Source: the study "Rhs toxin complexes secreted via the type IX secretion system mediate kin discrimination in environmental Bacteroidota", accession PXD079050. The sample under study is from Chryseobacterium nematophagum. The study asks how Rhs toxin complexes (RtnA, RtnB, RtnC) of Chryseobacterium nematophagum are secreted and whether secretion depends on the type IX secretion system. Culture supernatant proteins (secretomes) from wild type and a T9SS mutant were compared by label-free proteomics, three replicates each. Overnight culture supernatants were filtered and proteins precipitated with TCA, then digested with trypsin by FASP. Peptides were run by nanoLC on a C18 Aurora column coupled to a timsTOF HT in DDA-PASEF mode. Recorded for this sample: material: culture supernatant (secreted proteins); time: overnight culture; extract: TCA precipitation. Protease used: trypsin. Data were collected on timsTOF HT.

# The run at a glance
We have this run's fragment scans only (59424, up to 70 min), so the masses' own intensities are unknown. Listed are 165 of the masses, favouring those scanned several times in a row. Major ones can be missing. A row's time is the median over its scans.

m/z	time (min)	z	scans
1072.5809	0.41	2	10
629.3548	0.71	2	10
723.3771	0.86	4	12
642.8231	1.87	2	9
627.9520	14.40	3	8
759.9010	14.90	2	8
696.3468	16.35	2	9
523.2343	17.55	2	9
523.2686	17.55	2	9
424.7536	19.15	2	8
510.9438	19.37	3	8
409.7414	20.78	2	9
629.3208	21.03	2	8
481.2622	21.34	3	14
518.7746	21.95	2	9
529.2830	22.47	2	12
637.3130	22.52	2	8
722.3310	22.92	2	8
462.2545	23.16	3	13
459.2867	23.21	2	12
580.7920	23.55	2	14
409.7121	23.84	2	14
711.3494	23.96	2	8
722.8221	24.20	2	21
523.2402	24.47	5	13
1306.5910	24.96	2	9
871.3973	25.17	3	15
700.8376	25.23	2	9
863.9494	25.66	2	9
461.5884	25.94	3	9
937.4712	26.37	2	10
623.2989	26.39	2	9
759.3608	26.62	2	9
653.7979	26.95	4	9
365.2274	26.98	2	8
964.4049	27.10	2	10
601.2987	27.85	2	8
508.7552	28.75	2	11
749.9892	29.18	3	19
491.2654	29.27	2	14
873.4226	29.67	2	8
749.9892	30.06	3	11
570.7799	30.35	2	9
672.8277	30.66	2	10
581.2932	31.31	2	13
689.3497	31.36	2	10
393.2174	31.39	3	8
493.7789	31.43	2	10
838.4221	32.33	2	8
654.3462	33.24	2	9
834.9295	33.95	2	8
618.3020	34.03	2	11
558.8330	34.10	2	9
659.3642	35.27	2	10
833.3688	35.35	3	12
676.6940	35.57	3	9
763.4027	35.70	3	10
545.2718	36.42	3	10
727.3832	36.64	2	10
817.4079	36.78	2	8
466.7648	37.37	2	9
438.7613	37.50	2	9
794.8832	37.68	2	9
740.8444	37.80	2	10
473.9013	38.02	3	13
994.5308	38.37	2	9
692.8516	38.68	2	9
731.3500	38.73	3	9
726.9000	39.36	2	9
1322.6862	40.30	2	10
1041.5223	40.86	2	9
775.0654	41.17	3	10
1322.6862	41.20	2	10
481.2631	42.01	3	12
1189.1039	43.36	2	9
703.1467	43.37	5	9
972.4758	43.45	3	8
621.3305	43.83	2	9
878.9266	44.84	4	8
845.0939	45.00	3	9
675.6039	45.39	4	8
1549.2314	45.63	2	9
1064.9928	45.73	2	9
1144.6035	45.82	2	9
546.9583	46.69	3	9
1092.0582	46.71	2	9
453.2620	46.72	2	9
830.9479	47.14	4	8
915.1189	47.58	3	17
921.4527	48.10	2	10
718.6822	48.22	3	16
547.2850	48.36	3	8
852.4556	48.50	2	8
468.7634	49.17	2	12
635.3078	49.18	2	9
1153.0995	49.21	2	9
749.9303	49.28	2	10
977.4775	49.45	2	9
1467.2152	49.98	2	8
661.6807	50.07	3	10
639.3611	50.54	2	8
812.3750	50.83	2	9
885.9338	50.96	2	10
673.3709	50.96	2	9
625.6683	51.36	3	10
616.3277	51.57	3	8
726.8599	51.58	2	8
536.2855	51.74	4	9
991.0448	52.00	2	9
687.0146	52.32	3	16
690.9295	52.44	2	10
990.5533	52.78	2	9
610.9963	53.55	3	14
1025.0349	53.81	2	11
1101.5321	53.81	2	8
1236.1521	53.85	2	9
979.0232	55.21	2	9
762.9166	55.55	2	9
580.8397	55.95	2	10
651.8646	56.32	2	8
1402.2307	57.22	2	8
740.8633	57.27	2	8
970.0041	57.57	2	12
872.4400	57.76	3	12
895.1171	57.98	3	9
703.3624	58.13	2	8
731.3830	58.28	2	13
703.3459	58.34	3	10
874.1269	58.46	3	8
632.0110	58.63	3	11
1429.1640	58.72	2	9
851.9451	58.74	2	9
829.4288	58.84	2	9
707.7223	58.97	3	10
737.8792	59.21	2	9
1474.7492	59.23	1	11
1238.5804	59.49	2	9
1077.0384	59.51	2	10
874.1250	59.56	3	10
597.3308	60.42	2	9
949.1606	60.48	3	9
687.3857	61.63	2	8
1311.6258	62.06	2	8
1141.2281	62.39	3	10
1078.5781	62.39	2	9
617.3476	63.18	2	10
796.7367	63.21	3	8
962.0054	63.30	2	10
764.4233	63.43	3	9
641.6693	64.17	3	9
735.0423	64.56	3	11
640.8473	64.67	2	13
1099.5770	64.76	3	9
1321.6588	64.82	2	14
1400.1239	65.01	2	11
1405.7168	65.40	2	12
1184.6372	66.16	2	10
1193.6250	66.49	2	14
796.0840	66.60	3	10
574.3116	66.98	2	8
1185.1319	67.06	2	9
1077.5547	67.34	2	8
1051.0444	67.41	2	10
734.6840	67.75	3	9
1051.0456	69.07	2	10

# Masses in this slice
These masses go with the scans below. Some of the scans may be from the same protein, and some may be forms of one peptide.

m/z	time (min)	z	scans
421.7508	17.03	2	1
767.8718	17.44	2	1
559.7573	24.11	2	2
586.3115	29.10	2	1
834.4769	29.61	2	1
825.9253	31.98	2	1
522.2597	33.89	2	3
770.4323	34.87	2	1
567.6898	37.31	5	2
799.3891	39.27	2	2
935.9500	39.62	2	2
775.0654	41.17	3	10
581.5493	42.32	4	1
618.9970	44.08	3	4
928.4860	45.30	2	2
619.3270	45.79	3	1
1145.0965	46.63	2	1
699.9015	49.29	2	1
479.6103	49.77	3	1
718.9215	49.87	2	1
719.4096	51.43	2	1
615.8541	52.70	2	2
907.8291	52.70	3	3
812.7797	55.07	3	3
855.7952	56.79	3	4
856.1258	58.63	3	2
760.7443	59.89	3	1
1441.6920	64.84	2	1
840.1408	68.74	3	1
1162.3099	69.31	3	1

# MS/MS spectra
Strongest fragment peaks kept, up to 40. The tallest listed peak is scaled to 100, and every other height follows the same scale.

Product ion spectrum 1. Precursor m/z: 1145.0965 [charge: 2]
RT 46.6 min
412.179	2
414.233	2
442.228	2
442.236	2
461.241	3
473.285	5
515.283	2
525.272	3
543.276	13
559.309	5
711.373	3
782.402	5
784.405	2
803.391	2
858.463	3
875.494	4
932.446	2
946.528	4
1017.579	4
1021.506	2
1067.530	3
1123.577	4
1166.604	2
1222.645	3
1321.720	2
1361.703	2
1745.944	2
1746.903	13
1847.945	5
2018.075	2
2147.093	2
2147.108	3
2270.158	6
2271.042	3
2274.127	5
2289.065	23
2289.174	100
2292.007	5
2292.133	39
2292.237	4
Candidates: {"AAEGITPAAGEVVTYNSVLAQ[+0.9840]AR": "more likely than not, 80%", "AAEGITPAAGEVVTYN[+0.9840]SVLAQAR": "less likely, 5%"}
The fragments leave the site open.
Source protein: RagB/SusD family nutrient uptake outer membrane protein (D1632_03600, A0A3M7LG37)
Fragment assignments under the best match:
414.233  a5
442.228  b5
515.283  a6
525.272  b6-H2O
543.276  b6
559.309  y5
711.373  b8
782.402  b9
1067.530  b12
1123.577  y10
1166.604  b13
1222.645  y11
1321.720  y12
1746.903  y17
1847.945  y18
2018.075  y20
2147.093  y21
2289.174  parent

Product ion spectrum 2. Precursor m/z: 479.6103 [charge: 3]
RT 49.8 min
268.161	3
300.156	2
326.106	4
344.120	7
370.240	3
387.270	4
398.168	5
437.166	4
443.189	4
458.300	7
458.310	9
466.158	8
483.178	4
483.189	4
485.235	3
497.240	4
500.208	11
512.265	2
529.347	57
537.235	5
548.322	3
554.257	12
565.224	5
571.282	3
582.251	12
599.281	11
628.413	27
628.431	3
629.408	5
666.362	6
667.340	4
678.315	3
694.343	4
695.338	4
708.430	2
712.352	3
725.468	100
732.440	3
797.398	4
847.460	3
Candidates: {"NNDVGVIPVAALVR": "almost certain, 99%"}
Source protein: Outer membrane protein beta-barrel domain-containing protein (D1632_13970, A0A3M7L7H7)
Fragment assignments:
326.106  b3-H2O
344.120  b3
370.240  y3-NH3
387.270  y3
443.189  b4
458.310  y4
483.178  b5-NH3
500.208  b5
529.347  y5
571.282  a6
582.251  b6-NH3
599.281  b6
628.413  y6
694.343  b7-H2O
695.338  b7-NH3
725.468  y7

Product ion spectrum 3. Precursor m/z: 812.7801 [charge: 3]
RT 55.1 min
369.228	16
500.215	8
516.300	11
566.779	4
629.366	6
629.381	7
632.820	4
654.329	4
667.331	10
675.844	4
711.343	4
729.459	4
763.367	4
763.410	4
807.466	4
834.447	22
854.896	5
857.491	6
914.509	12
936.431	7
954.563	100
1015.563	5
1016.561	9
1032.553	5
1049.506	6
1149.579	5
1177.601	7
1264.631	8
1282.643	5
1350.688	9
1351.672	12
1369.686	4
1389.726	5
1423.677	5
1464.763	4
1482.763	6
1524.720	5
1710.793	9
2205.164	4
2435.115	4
Candidates: {"RFTGTVTAPTYSSIPGALQDILK": "highly likely, 90%"}
Source protein: RagB/SusD family nutrient uptake outer membrane protein (D1632_03600, A0A3M7LG37)
Fragment assignments:
632.820  b12-H2O 2+
729.459  y6
763.410  b7
834.447  b8
954.563  y9
1016.561  y20 2+
1032.553  b10
1177.601  b11-H2O
1264.631  b12-H2O
1282.643  b12
1351.672  b13-H2O
1369.686  b13
1464.763  b14-H2O
1482.763  b14

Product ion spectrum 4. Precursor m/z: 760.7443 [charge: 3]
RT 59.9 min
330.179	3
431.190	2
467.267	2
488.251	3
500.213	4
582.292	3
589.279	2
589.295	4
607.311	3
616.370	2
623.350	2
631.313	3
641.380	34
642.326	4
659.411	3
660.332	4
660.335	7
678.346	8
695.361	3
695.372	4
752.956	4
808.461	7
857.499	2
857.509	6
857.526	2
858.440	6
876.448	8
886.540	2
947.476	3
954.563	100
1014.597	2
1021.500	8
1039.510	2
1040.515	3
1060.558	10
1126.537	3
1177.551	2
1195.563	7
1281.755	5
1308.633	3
Compared with scan 3, this peptide measures about 156.11 Da lighter. The peaks in common include scan 3's y9. Moved by the same mass: that scan's b7 to 607.311 (b6 here), b8 to 678.346 (b7 here), b10 to 876.448 (b9 here), b12 to 1126.537 (b11 here).
Candidates: {"FTGTVTAPTYSSIPGALQDILK": "highly likely, 90%"}
Source protein: RagB/SusD family nutrient uptake outer membrane protein (D1632_03600, A0A3M7LG37)
Fragment assignments:
488.251  b5-H2O
582.292  internal PGALQD
589.295  b6-H2O
607.311  b6
616.370  y5
660.335  b7-H2O
678.346  b7
857.509  y8
858.440  b9-H2O
876.448  b9
954.563  y9
1021.500  b10-H2O
1039.510  b10
1040.515  b10 13C
1126.537  b11
1195.563  b12-H2O

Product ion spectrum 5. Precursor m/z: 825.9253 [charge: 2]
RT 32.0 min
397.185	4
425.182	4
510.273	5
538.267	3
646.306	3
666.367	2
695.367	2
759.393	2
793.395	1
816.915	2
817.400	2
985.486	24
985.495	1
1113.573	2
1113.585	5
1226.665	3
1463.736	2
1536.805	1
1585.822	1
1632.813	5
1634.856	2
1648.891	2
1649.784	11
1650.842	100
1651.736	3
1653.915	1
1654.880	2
Candidates: {"GGFYLKPEIGYHNR": "almost certain, 99%"}
Source protein: Outer membrane protein beta-barrel domain-containing protein (D1632_13970, A0A3M7L7H7)
Fragment assignments:
397.185  a4
425.182  b4
510.273  a5
538.267  b5
646.306  y5
666.367  b6
695.367  y11 2+
759.393  y6
816.915  parent-H2O 2+
985.486  y8
1113.585  y9
1226.665  y10
1536.805  y12
1650.842  parent

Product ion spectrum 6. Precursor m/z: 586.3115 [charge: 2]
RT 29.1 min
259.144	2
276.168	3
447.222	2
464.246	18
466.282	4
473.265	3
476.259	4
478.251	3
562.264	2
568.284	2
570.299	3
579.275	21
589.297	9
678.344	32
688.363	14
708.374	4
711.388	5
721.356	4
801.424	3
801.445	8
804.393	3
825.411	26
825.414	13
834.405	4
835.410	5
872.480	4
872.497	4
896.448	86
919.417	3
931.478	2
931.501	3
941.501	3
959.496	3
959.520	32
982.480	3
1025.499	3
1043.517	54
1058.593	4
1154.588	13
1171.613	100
Candidates: {"KFAFVDTTSR": "almost certain, 99%"}
Source protein: RagB/SusD family nutrient uptake outer membrane protein (D1632_03600, A0A3M7LG37)
Fragment assignments:
259.144  b2-NH3
276.168  b2
447.222  y4-NH3
464.246  y4
579.275  y5
678.344  y6
708.374  b6
825.411  y7
896.448  y8
1025.499  y9-H2O
1043.517  y9
1171.613  parent

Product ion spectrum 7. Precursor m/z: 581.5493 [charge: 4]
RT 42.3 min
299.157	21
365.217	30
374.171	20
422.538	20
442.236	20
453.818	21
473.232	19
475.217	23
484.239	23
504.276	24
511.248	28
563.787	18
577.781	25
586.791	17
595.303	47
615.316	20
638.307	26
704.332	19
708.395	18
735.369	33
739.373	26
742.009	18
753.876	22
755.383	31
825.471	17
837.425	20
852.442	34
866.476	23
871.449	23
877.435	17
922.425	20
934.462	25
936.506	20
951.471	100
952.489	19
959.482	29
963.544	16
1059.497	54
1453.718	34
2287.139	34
Candidates: {"HFTDDRISSLPTTLDINSYK": "highly likely, 90%"}
Source protein: RagB/SusD family nutrient uptake outer membrane protein (D1632_03600, A0A3M7LG37)
Fragment assignments:
511.248  y4
577.781  b10-H2O 2+
586.791  b10 2+
739.373  y6
852.442  y7
1059.497  b9
1453.718  b13-H2O

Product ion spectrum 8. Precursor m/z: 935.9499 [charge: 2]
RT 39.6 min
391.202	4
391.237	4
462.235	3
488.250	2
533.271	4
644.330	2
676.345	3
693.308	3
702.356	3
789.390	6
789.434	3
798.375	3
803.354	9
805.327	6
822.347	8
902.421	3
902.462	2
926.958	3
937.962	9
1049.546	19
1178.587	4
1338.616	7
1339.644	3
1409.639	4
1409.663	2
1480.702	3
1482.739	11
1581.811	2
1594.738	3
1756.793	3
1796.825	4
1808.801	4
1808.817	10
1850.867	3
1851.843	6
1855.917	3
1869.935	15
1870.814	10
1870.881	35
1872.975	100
Candidates: {"IYNAAC[+57.0215]EPYLQQLC[+57.0215]K": "almost certain, 99%"}
Source protein: UDP-N-acetylglucosamine 1-carboxyvinyltransferase (murA, A0A3M7TIF0)
Fragment assignments:
391.202  b3
462.235  b4
533.271  b5
676.345  y5
693.308  b6
789.434  y6
805.327  b7-NH3
822.347  b7
926.958  parent-H2O 2+
1049.546  y8
1178.587  y9
1338.616  y10
1409.663  y11
1480.702  y12
1594.738  y13
1870.881  parent

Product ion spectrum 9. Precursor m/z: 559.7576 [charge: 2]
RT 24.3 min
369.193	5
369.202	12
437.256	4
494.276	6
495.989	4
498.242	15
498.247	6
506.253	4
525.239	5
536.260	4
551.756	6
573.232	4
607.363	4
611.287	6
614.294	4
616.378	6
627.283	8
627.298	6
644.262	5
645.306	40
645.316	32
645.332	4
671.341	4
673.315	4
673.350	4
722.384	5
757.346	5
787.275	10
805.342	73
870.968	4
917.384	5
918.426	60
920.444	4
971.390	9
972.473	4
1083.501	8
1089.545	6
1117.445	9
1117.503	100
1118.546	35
Candidates: {"AELC[+57.0215]FEGHR": "almost certain, 99%"}
Source protein: RagB/SusD family nutrient uptake outer membrane protein (D1632_03600, A0A3M7LG37)
Fragment assignments:
369.202  y3
498.242  y4
627.298  y5-H2O
645.306  y5
805.342  y6
918.426  y7

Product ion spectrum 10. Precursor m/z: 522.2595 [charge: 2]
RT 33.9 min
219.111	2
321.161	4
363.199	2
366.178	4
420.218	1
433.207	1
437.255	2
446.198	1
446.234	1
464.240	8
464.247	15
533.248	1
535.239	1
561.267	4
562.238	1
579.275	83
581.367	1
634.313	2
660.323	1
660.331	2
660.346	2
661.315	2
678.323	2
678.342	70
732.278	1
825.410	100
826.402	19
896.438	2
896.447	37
Compared with scan 6, the neutral mass is about 128.10 Da lighter. The peaks in common include that scan's y4, y5, y6, y7 and y8.
Candidates: {"FAFVDTTSR": "almost certain, 99%"}
Source protein: RagB/SusD family nutrient uptake outer membrane protein (D1632_03600, A0A3M7LG37)
Fragment assignments:
219.111  b2
363.199  y3
366.178  b3
433.207  internal AFVD
446.234  y4-H2O
464.247  y4
561.267  y5-H2O
579.275  y5
660.331  y6-H2O
661.315  y6-NH3
678.342  y6
825.410  y7
896.447  y8

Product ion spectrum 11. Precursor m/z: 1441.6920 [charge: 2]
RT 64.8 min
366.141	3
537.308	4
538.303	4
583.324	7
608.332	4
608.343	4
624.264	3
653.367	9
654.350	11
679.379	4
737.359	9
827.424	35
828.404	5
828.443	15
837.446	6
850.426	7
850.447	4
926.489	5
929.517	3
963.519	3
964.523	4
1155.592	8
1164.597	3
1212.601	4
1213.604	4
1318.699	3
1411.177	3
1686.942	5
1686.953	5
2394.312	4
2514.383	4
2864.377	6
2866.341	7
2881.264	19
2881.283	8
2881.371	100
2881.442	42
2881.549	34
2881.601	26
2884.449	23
Candidates: {"LSEMYLILAEC[+57.0215]EAFGGNFTGAANYIK": "highly likely, 90%"}
Source protein: RagB/SusD family nutrient uptake outer membrane protein (D1632_03600, A0A3M7LG37)
Fragment assignments:
537.308  y4
608.343  y5
624.264  b5
679.379  y6
737.359  b6
837.446  y8
850.447  b7
963.519  b8
1155.592  y11
1212.601  y12
1213.604  y12 13C

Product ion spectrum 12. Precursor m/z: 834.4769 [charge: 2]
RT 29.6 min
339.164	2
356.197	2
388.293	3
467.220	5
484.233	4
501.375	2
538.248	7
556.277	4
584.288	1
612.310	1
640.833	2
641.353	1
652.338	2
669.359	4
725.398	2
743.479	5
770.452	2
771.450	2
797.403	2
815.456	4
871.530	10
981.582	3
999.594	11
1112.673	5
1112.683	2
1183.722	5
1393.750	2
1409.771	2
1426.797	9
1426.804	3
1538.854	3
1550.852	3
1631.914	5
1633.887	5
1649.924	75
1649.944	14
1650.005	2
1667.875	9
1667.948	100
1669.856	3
Candidates: {"QLNEALQQQNLIKK": "almost certain, 99%"}
Source protein: 3-oxoacyl-ACP synthase (D1632_07370, A0A3M7LFB3)
Fragment assignments:
339.164  b3-NH3
356.197  b3
388.293  y3
467.220  b4-H2O
501.375  y4
556.277  b5
652.338  b6-NH3
669.359  b6
743.479  y6
770.452  y13 2+
797.403  b7
871.530  y7
999.594  y8
1112.683  y9
1183.722  y10
1393.750  b12
1409.771  y12-NH3
1426.804  y12
1667.948  parent

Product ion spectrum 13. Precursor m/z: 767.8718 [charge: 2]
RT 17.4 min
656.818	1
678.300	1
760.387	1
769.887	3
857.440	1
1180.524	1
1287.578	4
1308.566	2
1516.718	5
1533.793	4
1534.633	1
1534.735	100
Candidates: {"LIEETRDSNNDTK": "highly likely, 90%"}
Source protein: 3-oxoacyl-ACP synthase (D1632_07370, A0A3M7LFB3)
Fragment assignments:
678.300  y6
857.440  b7
1287.578  b11
1308.566  y11
1534.735  parent

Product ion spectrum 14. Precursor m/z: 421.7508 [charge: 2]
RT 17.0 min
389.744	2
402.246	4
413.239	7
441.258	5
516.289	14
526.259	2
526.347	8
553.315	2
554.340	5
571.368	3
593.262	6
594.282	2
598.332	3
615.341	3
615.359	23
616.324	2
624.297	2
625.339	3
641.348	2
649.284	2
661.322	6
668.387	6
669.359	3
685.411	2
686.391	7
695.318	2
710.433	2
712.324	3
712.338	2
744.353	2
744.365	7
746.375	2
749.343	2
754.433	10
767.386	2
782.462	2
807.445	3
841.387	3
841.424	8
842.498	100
Candidates: {"ARVNLNR": "almost certain, 98%"}
Source protein: RagB/SusD family nutrient uptake outer membrane protein (D1632_03600, A0A3M7LG37)
Fragment assignments:
402.246  y3
413.239  parent-NH3 2+
441.258  b4
516.289  y4
526.347  a5
554.340  b5
598.332  y5-NH3
615.359  y5
668.387  b6
754.433  y6-NH3
842.498  parent

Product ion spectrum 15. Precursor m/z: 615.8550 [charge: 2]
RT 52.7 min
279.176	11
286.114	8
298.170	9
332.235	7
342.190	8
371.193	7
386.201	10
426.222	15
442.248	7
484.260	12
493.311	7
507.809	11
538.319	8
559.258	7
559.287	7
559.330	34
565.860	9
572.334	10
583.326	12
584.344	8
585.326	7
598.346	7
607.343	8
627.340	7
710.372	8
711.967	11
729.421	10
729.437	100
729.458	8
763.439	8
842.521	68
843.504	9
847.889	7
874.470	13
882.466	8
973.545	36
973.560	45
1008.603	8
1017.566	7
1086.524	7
Candidates: {"GSIMLLGPMLAK": "highly likely, 90%"}
Source protein: UDP-N-acetylglucosamine 1-carboxyvinyltransferase (murA, A0A3M7TIF0)
Fragment assignments:
484.260  b5-H2O
559.330  y5
607.343  parent-NH3 2+
729.437  y7
842.521  y8
882.466  b9-H2O
973.560  y9

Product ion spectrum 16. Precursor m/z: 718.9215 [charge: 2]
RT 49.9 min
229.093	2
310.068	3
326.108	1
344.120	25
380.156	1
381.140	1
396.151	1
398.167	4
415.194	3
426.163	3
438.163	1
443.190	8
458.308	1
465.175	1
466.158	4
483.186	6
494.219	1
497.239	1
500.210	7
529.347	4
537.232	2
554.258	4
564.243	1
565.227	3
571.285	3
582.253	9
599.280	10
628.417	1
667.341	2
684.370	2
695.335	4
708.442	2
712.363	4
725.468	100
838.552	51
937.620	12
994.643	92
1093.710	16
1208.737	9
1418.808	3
Same neutral mass as scan 2, at another charge and at about the same time. Recurring here: that scan's b3, b4, b5, b6, y4, y5, y6 and y7.
Candidates: {"NNDVGVIPVAALVR": "almost certain, 99%"}
Source protein: Outer membrane protein beta-barrel domain-containing protein (D1632_13970, A0A3M7L7H7)
Fragment assignments:
229.093  b2
326.108  b3-H2O
344.120  b3
415.194  a4
426.163  b4-NH3
443.190  b4
458.308  y4
483.186  b5-NH3
500.210  b5
529.347  y5
571.285  a6
582.253  b6-NH3
599.280  b6
628.417  y6
684.370  a7
695.335  b7-NH3
708.442  y7-NH3
712.363  b7
725.468  y7
838.552  y8
937.620  y9
994.643  y10
1093.710  y11
1208.737  y12

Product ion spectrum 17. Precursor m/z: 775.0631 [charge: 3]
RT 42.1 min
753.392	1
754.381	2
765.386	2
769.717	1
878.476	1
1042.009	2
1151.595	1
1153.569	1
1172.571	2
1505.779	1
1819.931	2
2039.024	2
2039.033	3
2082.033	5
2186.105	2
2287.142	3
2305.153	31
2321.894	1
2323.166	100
Candidates: {"HFTDDRISSLPTTLDINSYK": "about even, 60%"}
Source protein: RagB/SusD family nutrient uptake outer membrane protein (D1632_03600, A0A3M7LG37), if the peptide is right
Fragment assignments:
1151.595  y10
1172.571  b10
2039.033  y18
2186.105  y19
2323.166  parent

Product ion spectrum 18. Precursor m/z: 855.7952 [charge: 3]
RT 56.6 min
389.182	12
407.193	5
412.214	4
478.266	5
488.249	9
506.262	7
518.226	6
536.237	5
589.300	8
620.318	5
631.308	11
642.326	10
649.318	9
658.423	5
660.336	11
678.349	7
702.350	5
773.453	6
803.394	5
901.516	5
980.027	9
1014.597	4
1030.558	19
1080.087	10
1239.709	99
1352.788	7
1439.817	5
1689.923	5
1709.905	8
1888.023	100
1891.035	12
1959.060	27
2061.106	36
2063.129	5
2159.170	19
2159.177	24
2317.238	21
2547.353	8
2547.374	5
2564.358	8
Compared with scan 4, the neutral mass is about 285.15 Da heavier. Recurring here: scan 4's b7. Shifted by that mass: scan 4's y5 to 901.516 (y7 here), y9 to 1239.709 (y11 here).
Candidates: {"FTGTVTAPTYSSIPGALQDILKER": "almost certain, 99%"}
Source protein: RagB/SusD family nutrient uptake outer membrane protein (D1632_03600, A0A3M7LG37)
Fragment assignments:
389.182  b4-H2O
407.193  b4
478.266  a5
488.249  b5-H2O
506.262  b5
536.237  internal PTYSS
589.300  b6-H2O
649.318  internal PTYSSI
658.423  y5
660.336  b7-H2O
678.349  b7
773.453  y6
901.516  y7
980.027  y18 2+
1014.597  y8
1030.558  y19 2+
1080.087  y20 2+
1239.709  y11
1352.788  y12
1439.817  y13
1689.923  y15
1888.023  y17
1959.060  y18
2159.170  y20
2317.238  y22

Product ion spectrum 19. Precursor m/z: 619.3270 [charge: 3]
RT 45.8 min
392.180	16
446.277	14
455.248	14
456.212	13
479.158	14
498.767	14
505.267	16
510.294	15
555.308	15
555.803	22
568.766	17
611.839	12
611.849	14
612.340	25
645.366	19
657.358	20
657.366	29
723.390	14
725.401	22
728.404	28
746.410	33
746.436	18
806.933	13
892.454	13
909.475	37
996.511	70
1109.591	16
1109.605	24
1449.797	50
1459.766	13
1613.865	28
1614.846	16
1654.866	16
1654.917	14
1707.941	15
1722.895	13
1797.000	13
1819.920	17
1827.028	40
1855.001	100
Candidates: {"NQ[+0.9840]YNLLLSYTNDIRK": "about even, 55%", "NQ[+0.9840]YNILLSYTNDIRK": "less likely, 15%", "NQYNILLSYTNDIRK picked at isotope +1": "less likely, 15%", "N[+0.9840]QYNILLSYTNDIRK": "less likely, 10%"}
Source protein: RagB/SusD family nutrient uptake outer membrane protein (D1632_03600, A0A3M7LG37)
Fragment assignments under the best match:
455.248  y7 2+
498.767  y8 2+
555.308  y9 2+
611.839  y10 2+
645.366  y5
725.401  y12 2+
728.404  y6-H2O
746.410  y6
806.933  y13 2+
892.454  y7-NH3
909.475  y7
996.511  y8
1109.591  y9
1449.797  y12

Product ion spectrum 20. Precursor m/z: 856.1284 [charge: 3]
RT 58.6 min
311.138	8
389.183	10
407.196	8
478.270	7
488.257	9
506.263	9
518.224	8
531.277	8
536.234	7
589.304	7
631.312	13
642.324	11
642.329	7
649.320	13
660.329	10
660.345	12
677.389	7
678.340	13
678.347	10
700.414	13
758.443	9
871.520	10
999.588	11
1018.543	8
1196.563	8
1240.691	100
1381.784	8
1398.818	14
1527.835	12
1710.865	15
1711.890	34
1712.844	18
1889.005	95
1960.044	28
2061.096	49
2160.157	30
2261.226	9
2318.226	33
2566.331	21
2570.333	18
Compared with scan 18, this peptide measures about 1.00 Da heavier. Shared peaks include scan 18's b4, b5 and b7. Moved by the same mass: scan 18's y11 to 1240.691, y17 to 1889.005, y18 to 1960.044, y20 to 2160.157, y22 to 2318.226.
Candidates: {"FTGTVTAPTYSSIPGALQ[+0.9840]DILKER": "more likely than not, 75%"}
Source protein: RagB/SusD family nutrient uptake outer membrane protein (D1632_03600, A0A3M7LG37), if the peptide is right
Fragment assignments:
389.183  b4-H2O
407.196  b4
478.270  a5
488.257  b5-H2O
506.263  b5
536.234  internal PTYSS
589.304  b6-H2O
649.320  internal PTYSSI
660.329  b7-H2O
677.389  y12 2+
678.347  b7
1240.691  y11
1527.835  y14
1889.005  y17
1960.044  y18
2061.096  y19
2160.157  y20
2261.226  y21
2318.226  y22
2566.331  parent

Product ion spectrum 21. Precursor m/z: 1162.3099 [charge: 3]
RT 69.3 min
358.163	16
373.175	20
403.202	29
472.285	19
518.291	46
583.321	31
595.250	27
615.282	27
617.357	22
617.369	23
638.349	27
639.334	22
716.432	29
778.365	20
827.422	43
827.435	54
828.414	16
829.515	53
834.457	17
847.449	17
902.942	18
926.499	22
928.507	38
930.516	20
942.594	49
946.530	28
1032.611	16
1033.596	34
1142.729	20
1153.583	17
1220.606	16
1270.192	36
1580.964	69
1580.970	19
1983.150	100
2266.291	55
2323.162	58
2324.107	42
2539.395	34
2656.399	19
Candidates: {"FIDGSILTVSDAPWPGFTPDLLSIILVVATQAK": "highly likely, 90%"}
Source protein: UDP-N-acetylglucosamine 1-carboxyvinyltransferase (murA, A0A3M7TIF0)
Fragment assignments:
373.175  internal IDGS
518.291  y5
615.282  internal PGFTPD
617.357  y6
716.432  y7
829.515  y8
847.449  b8
928.507  b9-H2O
942.594  y9
946.530  b9
1142.729  y11
1270.192  y24 2+
1580.964  y15
1983.150  y19
2266.291  y21
2539.395  y24
2656.399  b25

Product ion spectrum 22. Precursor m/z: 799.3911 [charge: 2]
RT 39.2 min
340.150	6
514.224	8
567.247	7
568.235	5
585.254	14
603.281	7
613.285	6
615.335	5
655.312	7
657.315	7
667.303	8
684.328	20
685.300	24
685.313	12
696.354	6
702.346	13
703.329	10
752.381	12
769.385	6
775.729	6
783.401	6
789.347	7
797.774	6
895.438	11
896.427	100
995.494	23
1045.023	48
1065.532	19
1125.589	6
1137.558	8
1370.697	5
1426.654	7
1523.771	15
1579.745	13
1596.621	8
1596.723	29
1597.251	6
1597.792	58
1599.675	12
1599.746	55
Candidates: {"SNTGTAAVPSFQ[+0.9840]NFR": "about even, 40%", "SNTGTAAVPSFQN[+0.9840]FR": "less likely, 15%"}
The fragments leave the site open.
Source protein: RagB/SusD family nutrient uptake outer membrane protein (D1632_03600, A0A3M7LG37), if the peptide is right
Fragment assignments under the best match:
514.224  b6-H2O
585.254  b7-H2O
603.281  b7
684.328  b8-H2O
685.313  b8-NH3
702.346  b8
896.427  y7
995.494  y8
1137.558  y10

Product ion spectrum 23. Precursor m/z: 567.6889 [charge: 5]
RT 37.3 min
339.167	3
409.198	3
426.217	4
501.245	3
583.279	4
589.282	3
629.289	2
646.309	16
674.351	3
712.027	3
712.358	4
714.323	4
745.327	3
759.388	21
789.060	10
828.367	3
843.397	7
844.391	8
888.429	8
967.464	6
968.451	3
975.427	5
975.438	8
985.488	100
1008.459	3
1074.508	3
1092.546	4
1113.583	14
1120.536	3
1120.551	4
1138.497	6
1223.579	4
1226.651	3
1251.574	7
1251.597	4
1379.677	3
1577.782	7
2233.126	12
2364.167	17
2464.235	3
Relative to scan 5, this peptide measures about 1183.57 Da heavier. Recurring here: scan 5's y5, y6, y8, y9 and y10.
Candidates: {"VASNVMVDRPDGGFYLKPEIGYHNR": "highly likely, 90%"}
Source protein: Outer membrane protein beta-barrel domain-containing protein (D1632_13970, A0A3M7L7H7)
Fragment assignments:
409.198  y3-NH3
426.217  y3
589.282  y4
629.289  y5-NH3
646.309  y5
712.027  y18 3+
712.358  y18 3+ 13C
759.388  y6
888.429  y7
967.464  y8-H2O
968.451  y8-NH3
985.488  y8
1113.583  y9
1223.579  b12-H2O
1226.651  y10
2233.126  y19
2364.167  y20

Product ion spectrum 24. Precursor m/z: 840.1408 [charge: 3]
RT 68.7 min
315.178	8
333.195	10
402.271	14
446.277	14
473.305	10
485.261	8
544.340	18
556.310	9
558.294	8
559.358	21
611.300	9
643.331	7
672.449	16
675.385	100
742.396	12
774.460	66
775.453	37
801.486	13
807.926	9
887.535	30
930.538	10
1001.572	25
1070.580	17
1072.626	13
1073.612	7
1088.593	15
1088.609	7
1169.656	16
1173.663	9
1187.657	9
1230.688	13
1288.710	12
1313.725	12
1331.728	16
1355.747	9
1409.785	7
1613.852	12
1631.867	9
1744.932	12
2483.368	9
Candidates: {"GKFILLEEASVTGTANIVMAAALAK": "almost certain, 99%"}
Source protein: UDP-N-acetylglucosamine 1-carboxyvinyltransferase (murA, A0A3M7TIF0)
Fragment assignments:
315.178  b3-H2O
333.195  b3
402.271  y4
446.277  b4
473.305  y5
485.261  internal LLEE
544.340  y6
559.358  b5
672.449  b6
675.385  y7
774.460  y8
801.486  b7
807.926  b16-NH3 2+
887.535  y9
930.538  b8
1001.572  b9
1070.580  b10-H2O
1072.626  y11
1088.593  b10
1169.656  b11-H2O
1173.663  y12
1187.657  b11
1230.688  y13
1288.710  b12
1313.725  y14-H2O
1331.728  y14
1613.852  b16-H2O
1631.867  b16
1744.932  b17

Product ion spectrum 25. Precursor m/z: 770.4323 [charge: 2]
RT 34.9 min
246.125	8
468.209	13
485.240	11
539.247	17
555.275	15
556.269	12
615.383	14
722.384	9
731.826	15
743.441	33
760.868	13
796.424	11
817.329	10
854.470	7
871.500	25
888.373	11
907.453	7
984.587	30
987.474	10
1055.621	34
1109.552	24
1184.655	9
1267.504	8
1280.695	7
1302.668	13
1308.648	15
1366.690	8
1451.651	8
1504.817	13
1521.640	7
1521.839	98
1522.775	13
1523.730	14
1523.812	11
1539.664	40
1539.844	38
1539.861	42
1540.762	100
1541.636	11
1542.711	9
Compared with scan 12, the neutral mass is about 128.09 Da lighter. The peaks in common include that scan's b5. Shifted by that mass: scan 12's y6 to 615.383 (y5 here), y7 to 743.441 (y6 here), y8 to 871.500 (y7 here), y9 to 984.587 (y8 here), y10 to 1055.621 (y9 here).
Candidates: {"QLNEALQQQNLIK": "almost certain, 99%"}
Source protein: 3-oxoacyl-ACP synthase (D1632_07370, A0A3M7LFB3)
Fragment assignments:
468.209  b4-NH3
485.240  b4
539.247  b5-NH3
556.269  b5
615.383  y5
743.441  y6
854.470  y7-NH3
871.500  y7
984.587  y8
1055.621  y9
1184.655  y10
1280.695  y11-H2O
1539.844  parent

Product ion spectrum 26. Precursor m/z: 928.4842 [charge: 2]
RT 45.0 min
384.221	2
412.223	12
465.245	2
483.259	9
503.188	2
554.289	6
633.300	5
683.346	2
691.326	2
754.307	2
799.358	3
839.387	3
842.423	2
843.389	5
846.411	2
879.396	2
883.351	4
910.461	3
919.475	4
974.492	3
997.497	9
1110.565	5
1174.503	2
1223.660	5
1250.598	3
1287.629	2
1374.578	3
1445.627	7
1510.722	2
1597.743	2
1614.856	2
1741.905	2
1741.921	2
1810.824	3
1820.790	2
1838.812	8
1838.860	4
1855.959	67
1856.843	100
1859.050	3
Candidates: {"NQYNLLLSYTN[+0.9840]DIRK": "less likely, 30%", "NQYNILLSYTN[+0.9840]DIRK": "less likely, 10%"}
The I/L forms fit the peaks equally well.
Source protein: RagB/SusD family nutrient uptake outer membrane protein (D1632_03600, A0A3M7LG37), if the peptide is right
Fragment assignments under the best match:
503.188  b4-NH3
633.300  b5
846.411  b14-H2O 2+
910.461  y7
919.475  parent-H2O 2+
997.497  y8
1110.565  y9
1223.660  y10
1741.905  y14
1855.959  parent

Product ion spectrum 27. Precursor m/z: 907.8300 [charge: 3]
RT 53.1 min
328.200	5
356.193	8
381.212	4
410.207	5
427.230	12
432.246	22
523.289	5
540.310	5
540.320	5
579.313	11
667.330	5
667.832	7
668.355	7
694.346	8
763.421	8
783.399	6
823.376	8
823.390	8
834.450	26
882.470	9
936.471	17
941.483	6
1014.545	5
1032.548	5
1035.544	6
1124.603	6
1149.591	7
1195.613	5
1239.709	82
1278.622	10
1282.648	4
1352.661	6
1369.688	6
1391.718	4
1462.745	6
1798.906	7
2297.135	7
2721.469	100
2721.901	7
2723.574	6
Relative to scan 3, this peptide measures about 285.15 Da heavier. The peaks in common include scan 3's b7, b8, b10, b12 and b13. Shifted by that mass: that scan's y9 to 1239.709 (y11 here).
Candidates: {"RFTGTVTAPTYSSIPGALQDILKER": "highly likely, 90%"}
Source protein: RagB/SusD family nutrient uptake outer membrane protein (D1632_03600, A0A3M7LG37)
Fragment assignments:
763.421  b7
834.450  b8
1014.545  b10-H2O
1032.548  b10
1195.613  b11
1239.709  y11
1282.648  b12
1352.661  b13-NH3
1369.688  b13
2721.469  parent

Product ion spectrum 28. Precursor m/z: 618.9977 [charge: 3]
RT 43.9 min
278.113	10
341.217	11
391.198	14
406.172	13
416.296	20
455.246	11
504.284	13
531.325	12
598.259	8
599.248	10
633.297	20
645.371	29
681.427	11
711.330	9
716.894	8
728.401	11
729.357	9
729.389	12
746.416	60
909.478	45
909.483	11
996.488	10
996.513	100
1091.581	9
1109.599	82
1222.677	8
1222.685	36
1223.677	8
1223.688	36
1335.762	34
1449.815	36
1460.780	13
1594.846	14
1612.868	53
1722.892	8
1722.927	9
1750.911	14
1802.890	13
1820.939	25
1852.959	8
Candidates: {"NQYNILLSYTNDIRK": "about even, 50%", "NQYNLLLSYTNDIRK": "about even, 50%"}
The I/L forms fit the peaks equally well.
Source protein: RagB/SusD family nutrient uptake outer membrane protein (D1632_03600, A0A3M7LG37)
Fragment assignments under the best match:
278.113  internal YN
341.217  internal NIL
391.198  internal YNI
406.172  b3
416.296  y3
455.246  y7 2+
504.284  internal YNIL
531.325  y4
633.297  b5
645.371  y5
716.894  y12-NH3 2+
728.401  y6-H2O
729.357  b6-NH3
729.389  y6-NH3
746.416  y6
909.478  y7
996.513  y8
1091.581  y9-H2O
1109.599  y9
1222.677  y10
1223.677  y10 13C
1335.762  y11
1449.815  y12
1594.846  y13-H2O
1612.868  y13
1722.927  y14-H2O

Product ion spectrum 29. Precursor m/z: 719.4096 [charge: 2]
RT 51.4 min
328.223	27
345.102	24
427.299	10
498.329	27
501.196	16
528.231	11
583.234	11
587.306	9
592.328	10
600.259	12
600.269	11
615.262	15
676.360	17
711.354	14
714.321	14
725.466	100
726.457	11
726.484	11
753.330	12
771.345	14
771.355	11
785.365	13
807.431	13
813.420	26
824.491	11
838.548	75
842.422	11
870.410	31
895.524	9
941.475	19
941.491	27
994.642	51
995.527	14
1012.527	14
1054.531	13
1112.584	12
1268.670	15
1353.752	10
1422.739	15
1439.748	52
Relative to scan 16, this peptide measures about 0.98 Da heavier. The peaks in common include scan 16's y7, y8 and y10. Moved by the same mass: that scan's b3 to 345.102, b5 to 501.196, b6 to 600.259.
Candidates: {"NN[+0.9840]DVGVIPVAALVR": "about even, 60%", "N[+0.9840]NDVGVIPVAALVR": "less likely, 25%"}
The fragments leave the site open.
Source protein: Outer membrane protein beta-barrel domain-containing protein (D1632_13970, A0A3M7L7H7)
Fragment assignments under the best match:
345.102  b3
501.196  b5
583.234  b6-NH3
600.259  b6
725.466  y7
838.548  y8
994.642  y10

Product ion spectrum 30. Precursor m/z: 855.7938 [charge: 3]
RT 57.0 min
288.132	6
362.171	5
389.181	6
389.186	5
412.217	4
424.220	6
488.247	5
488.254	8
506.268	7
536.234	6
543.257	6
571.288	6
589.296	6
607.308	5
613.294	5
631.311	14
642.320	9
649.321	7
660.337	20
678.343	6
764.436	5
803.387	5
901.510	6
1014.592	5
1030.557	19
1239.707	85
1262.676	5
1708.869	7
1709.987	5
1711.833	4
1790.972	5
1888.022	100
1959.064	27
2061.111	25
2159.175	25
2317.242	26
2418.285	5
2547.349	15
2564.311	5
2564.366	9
The same precursor as scan 18 and at about the same time. The peaks in common include that scan's y7, y8, y11, y17, y18, y19 2+, y20 and y22.
Candidates: {"FTGTVTAPTYSSIPGALQDILKER": "highly likely, 90%"}
Source protein: RagB/SusD family nutrient uptake outer membrane protein (D1632_03600, A0A3M7LG37)
Fragment assignments:
288.132  b3-H2O
362.171  internal PTY
389.181  b4-H2O
488.247  b5-H2O
506.268  b5
536.234  internal PTYSS
589.296  b6-H2O
607.308  b6
649.321  internal PTYSSI
660.337  b7-H2O
678.343  b7
901.510  y7
1014.592  y8
1030.557  y19 2+
1239.707  y11
1790.972  y16
1888.022  y17
1959.064  y18
2159.175  y20
2317.242  y22
2418.285  y23

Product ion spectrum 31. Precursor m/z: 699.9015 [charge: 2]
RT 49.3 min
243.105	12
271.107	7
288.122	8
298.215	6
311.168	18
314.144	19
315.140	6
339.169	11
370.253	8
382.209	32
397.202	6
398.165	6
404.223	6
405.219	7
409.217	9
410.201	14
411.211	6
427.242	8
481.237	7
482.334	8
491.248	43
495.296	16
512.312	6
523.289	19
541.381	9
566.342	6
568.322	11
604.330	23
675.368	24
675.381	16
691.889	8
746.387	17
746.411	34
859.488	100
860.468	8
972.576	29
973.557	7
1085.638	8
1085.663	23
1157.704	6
Candidates: {"AGNALLIAALSAEGK": "almost certain, 99%"}
Source protein: UDP-N-acetylglucosamine 1-carboxyvinyltransferase (murA, A0A3M7TIF0)
Fragment assignments:
243.105  b3
298.215  internal ALL
314.144  b4
409.217  b5-H2O
410.201  b5-NH3
491.248  y5
523.289  b6-NH3
604.330  y6
675.368  y7
746.411  y8
859.488  y9
972.576  y10
1085.663  y11

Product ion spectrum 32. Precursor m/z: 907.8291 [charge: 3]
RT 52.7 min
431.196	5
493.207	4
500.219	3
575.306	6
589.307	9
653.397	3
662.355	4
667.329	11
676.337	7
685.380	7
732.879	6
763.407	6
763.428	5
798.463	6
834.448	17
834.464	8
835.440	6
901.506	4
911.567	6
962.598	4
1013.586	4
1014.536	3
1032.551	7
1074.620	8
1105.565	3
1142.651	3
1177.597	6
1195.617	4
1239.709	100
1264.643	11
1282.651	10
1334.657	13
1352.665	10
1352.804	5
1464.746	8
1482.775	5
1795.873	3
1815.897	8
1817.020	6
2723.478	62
Same precursor as scan 27 and at about the same time. Shared peaks include that scan's b7, b8, b10, b11, b12 and y11.
Candidates: {"RFTGTVTAPTYSSIPGALQDILKER": "highly likely, 90%"}
Source protein: RagB/SusD family nutrient uptake outer membrane protein (D1632_03600, A0A3M7LG37)
Fragment assignments:
589.307  b11-H2O 2+
662.355  b6
676.337  b13-H2O 2+
732.879  b14-H2O 2+
763.407  b7
834.448  b8
901.506  y7
1014.536  b10-H2O
1032.551  b10
1142.651  y10
1177.597  b11-H2O
1195.617  b11
1239.709  y11
1264.643  b12-H2O
1282.651  b12
1352.665  b13-NH3
1352.804  y12
1464.746  b14-H2O
1482.775  b14

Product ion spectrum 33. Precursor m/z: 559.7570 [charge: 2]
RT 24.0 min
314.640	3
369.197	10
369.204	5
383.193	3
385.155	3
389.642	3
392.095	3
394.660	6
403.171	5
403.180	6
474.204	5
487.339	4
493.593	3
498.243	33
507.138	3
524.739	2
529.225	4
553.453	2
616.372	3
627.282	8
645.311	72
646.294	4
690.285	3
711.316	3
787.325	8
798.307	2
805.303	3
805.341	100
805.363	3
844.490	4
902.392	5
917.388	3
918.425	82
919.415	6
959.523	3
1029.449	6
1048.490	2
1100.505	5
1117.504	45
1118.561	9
The same precursor as scan 9 and at about the same time. The peaks in common include that scan's y3, y4, y5, y6 and y7.
Candidates: {"AELC[+57.0215]FEGHR": "almost certain, 99%"}
Source protein: RagB/SusD family nutrient uptake outer membrane protein (D1632_03600, A0A3M7LG37)
Fragment assignments:
369.197  y3
394.660  y6-NH3 2+
403.171  y6 2+
474.204  b4
498.243  y4
645.311  y5
787.325  y6-H2O
805.341  y6
918.425  y7
1029.449  y8-H2O

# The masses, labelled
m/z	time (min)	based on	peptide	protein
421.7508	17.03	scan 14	ARVNLNR	RagB/SusD family nutrient uptake outer membrane protein (A0A3M7LG37)
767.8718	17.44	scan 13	LIEETRDSNNDTK	3-oxoacyl-ACP synthase (A0A3M7LFB3)
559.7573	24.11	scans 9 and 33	AELC[+57.0215]FEGHR	RagB/SusD family nutrient uptake outer membrane protein (A0A3M7LG37)
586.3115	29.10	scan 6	KFAFVDTTSR	RagB/SusD family nutrient uptake outer membrane protein (A0A3M7LG37)
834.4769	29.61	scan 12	QLNEALQQQNLIKK	3-oxoacyl-ACP synthase (A0A3M7LFB3)
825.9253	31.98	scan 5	GGFYLKPEIGYHNR	Outer membrane protein beta-barrel domain-containing protein (A0A3M7L7H7)
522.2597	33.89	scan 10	FAFVDTTSR	RagB/SusD family nutrient uptake outer membrane protein (A0A3M7LG37)
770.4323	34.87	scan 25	QLNEALQQQNLIK	3-oxoacyl-ACP synthase (A0A3M7LFB3)
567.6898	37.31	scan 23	VASNVMVDRPDGGFYLKPEIGYHNR	Outer membrane protein beta-barrel domain-containing protein (A0A3M7L7H7)
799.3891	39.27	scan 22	SNTGTAAVPSFQ[+0.9840]NFR (only a guess)	RagB/SusD family nutrient uptake outer membrane protein (A0A3M7LG37), if the peptide is right
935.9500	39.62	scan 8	IYNAAC[+57.0215]EPYLQQLC[+57.0215]K	murA
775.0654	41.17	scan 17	HFTDDRISSLPTTLDINSYK (uncertain)	RagB/SusD family nutrient uptake outer membrane protein (A0A3M7LG37), if the peptide is right
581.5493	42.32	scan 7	HFTDDRISSLPTTLDINSYK	RagB/SusD family nutrient uptake outer membrane protein (A0A3M7LG37)
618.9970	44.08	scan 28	NQYNILLSYTNDIRK (I or L uncertain)	RagB/SusD family nutrient uptake outer membrane protein (A0A3M7LG37)
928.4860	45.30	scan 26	NQYNLLLSYTN[+0.9840]DIRK (only a guess)	RagB/SusD family nutrient uptake outer membrane protein (A0A3M7LG37), if the peptide is right
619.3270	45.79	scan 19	NQ[+0.9840]YNLLLSYTNDIRK (modification uncertain)	RagB/SusD family nutrient uptake outer membrane protein (A0A3M7LG37)
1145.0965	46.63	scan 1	AAEGITPAAGEVVTYNSVLAQ[+0.9840]AR (site uncertain)	RagB/SusD family nutrient uptake outer membrane protein (A0A3M7LG37)
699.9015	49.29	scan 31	AGNALLIAALSAEGK	murA
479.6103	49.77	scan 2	NNDVGVIPVAALVR	Outer membrane protein beta-barrel domain-containing protein (A0A3M7L7H7)
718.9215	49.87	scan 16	NNDVGVIPVAALVR	Outer membrane protein beta-barrel domain-containing protein (A0A3M7L7H7)
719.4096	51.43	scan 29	NN[+0.9840]DVGVIPVAALVR (site uncertain)	Outer membrane protein beta-barrel domain-containing protein (A0A3M7L7H7)
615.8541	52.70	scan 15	GSIMLLGPMLAK	murA
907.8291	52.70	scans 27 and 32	RFTGTVTAPTYSSIPGALQDILKER	RagB/SusD family nutrient uptake outer membrane protein (A0A3M7LG37)
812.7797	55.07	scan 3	RFTGTVTAPTYSSIPGALQDILK	RagB/SusD family nutrient uptake outer membrane protein (A0A3M7LG37)
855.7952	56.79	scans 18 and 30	FTGTVTAPTYSSIPGALQDILKER	RagB/SusD family nutrient uptake outer membrane protein (A0A3M7LG37)
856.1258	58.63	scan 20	FTGTVTAPTYSSIPGALQ[+0.9840]DILKER (uncertain)	RagB/SusD family nutrient uptake outer membrane protein (A0A3M7LG37), if the peptide is right
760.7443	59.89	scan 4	FTGTVTAPTYSSIPGALQDILK	RagB/SusD family nutrient uptake outer membrane protein (A0A3M7LG37)
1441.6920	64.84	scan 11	LSEMYLILAEC[+57.0215]EAFGGNFTGAANYIK	RagB/SusD family nutrient uptake outer membrane protein (A0A3M7LG37)
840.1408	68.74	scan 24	GKFILLEEASVTGTANIVMAAALAK	murA
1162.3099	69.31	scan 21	FIDGSILTVSDAPWPGFTPDLLSIILVVATQAK	murA

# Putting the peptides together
- Scans 1, 3, 4, 6, 7, 9, 10, 11, 14, 18, 19, 27, 28, 30, 32 and 33: 13 peptides of RagB/SusD family nutrient uptake outer membrane protein (D1632_03600, A0A3M7LG37). These scans cover residues 121-143, 226-232, 349-372, 411-436, 443-467, 469-477 and 495-514 of its 536 residues. Scans 17, 20, 22 and 26 may belong here too.
- Scans 2, 5, 16, 23 and 29: 3 peptides of Outer membrane protein beta-barrel domain-containing protein (D1632_13970, A0A3M7L7H7). These scans cover residues 84-97 and 122-146 of its 187 residues.
- Scans 8, 15, 21, 24 and 31: 5 peptides of UDP-N-acetylglucosamine 1-carboxyvinyltransferase (murA, A0A3M7TIF0). These scans cover residues 99-110, 161-185, 190-204, 301-333 and 391-405 of its 435 residues.
- Scans 12, 13 and 25: 3 peptides of 3-oxoacyl-ACP synthase (D1632_07370, A0A3M7LFB3). These scans cover residues 24-36 and 60-73 of its 146 residues.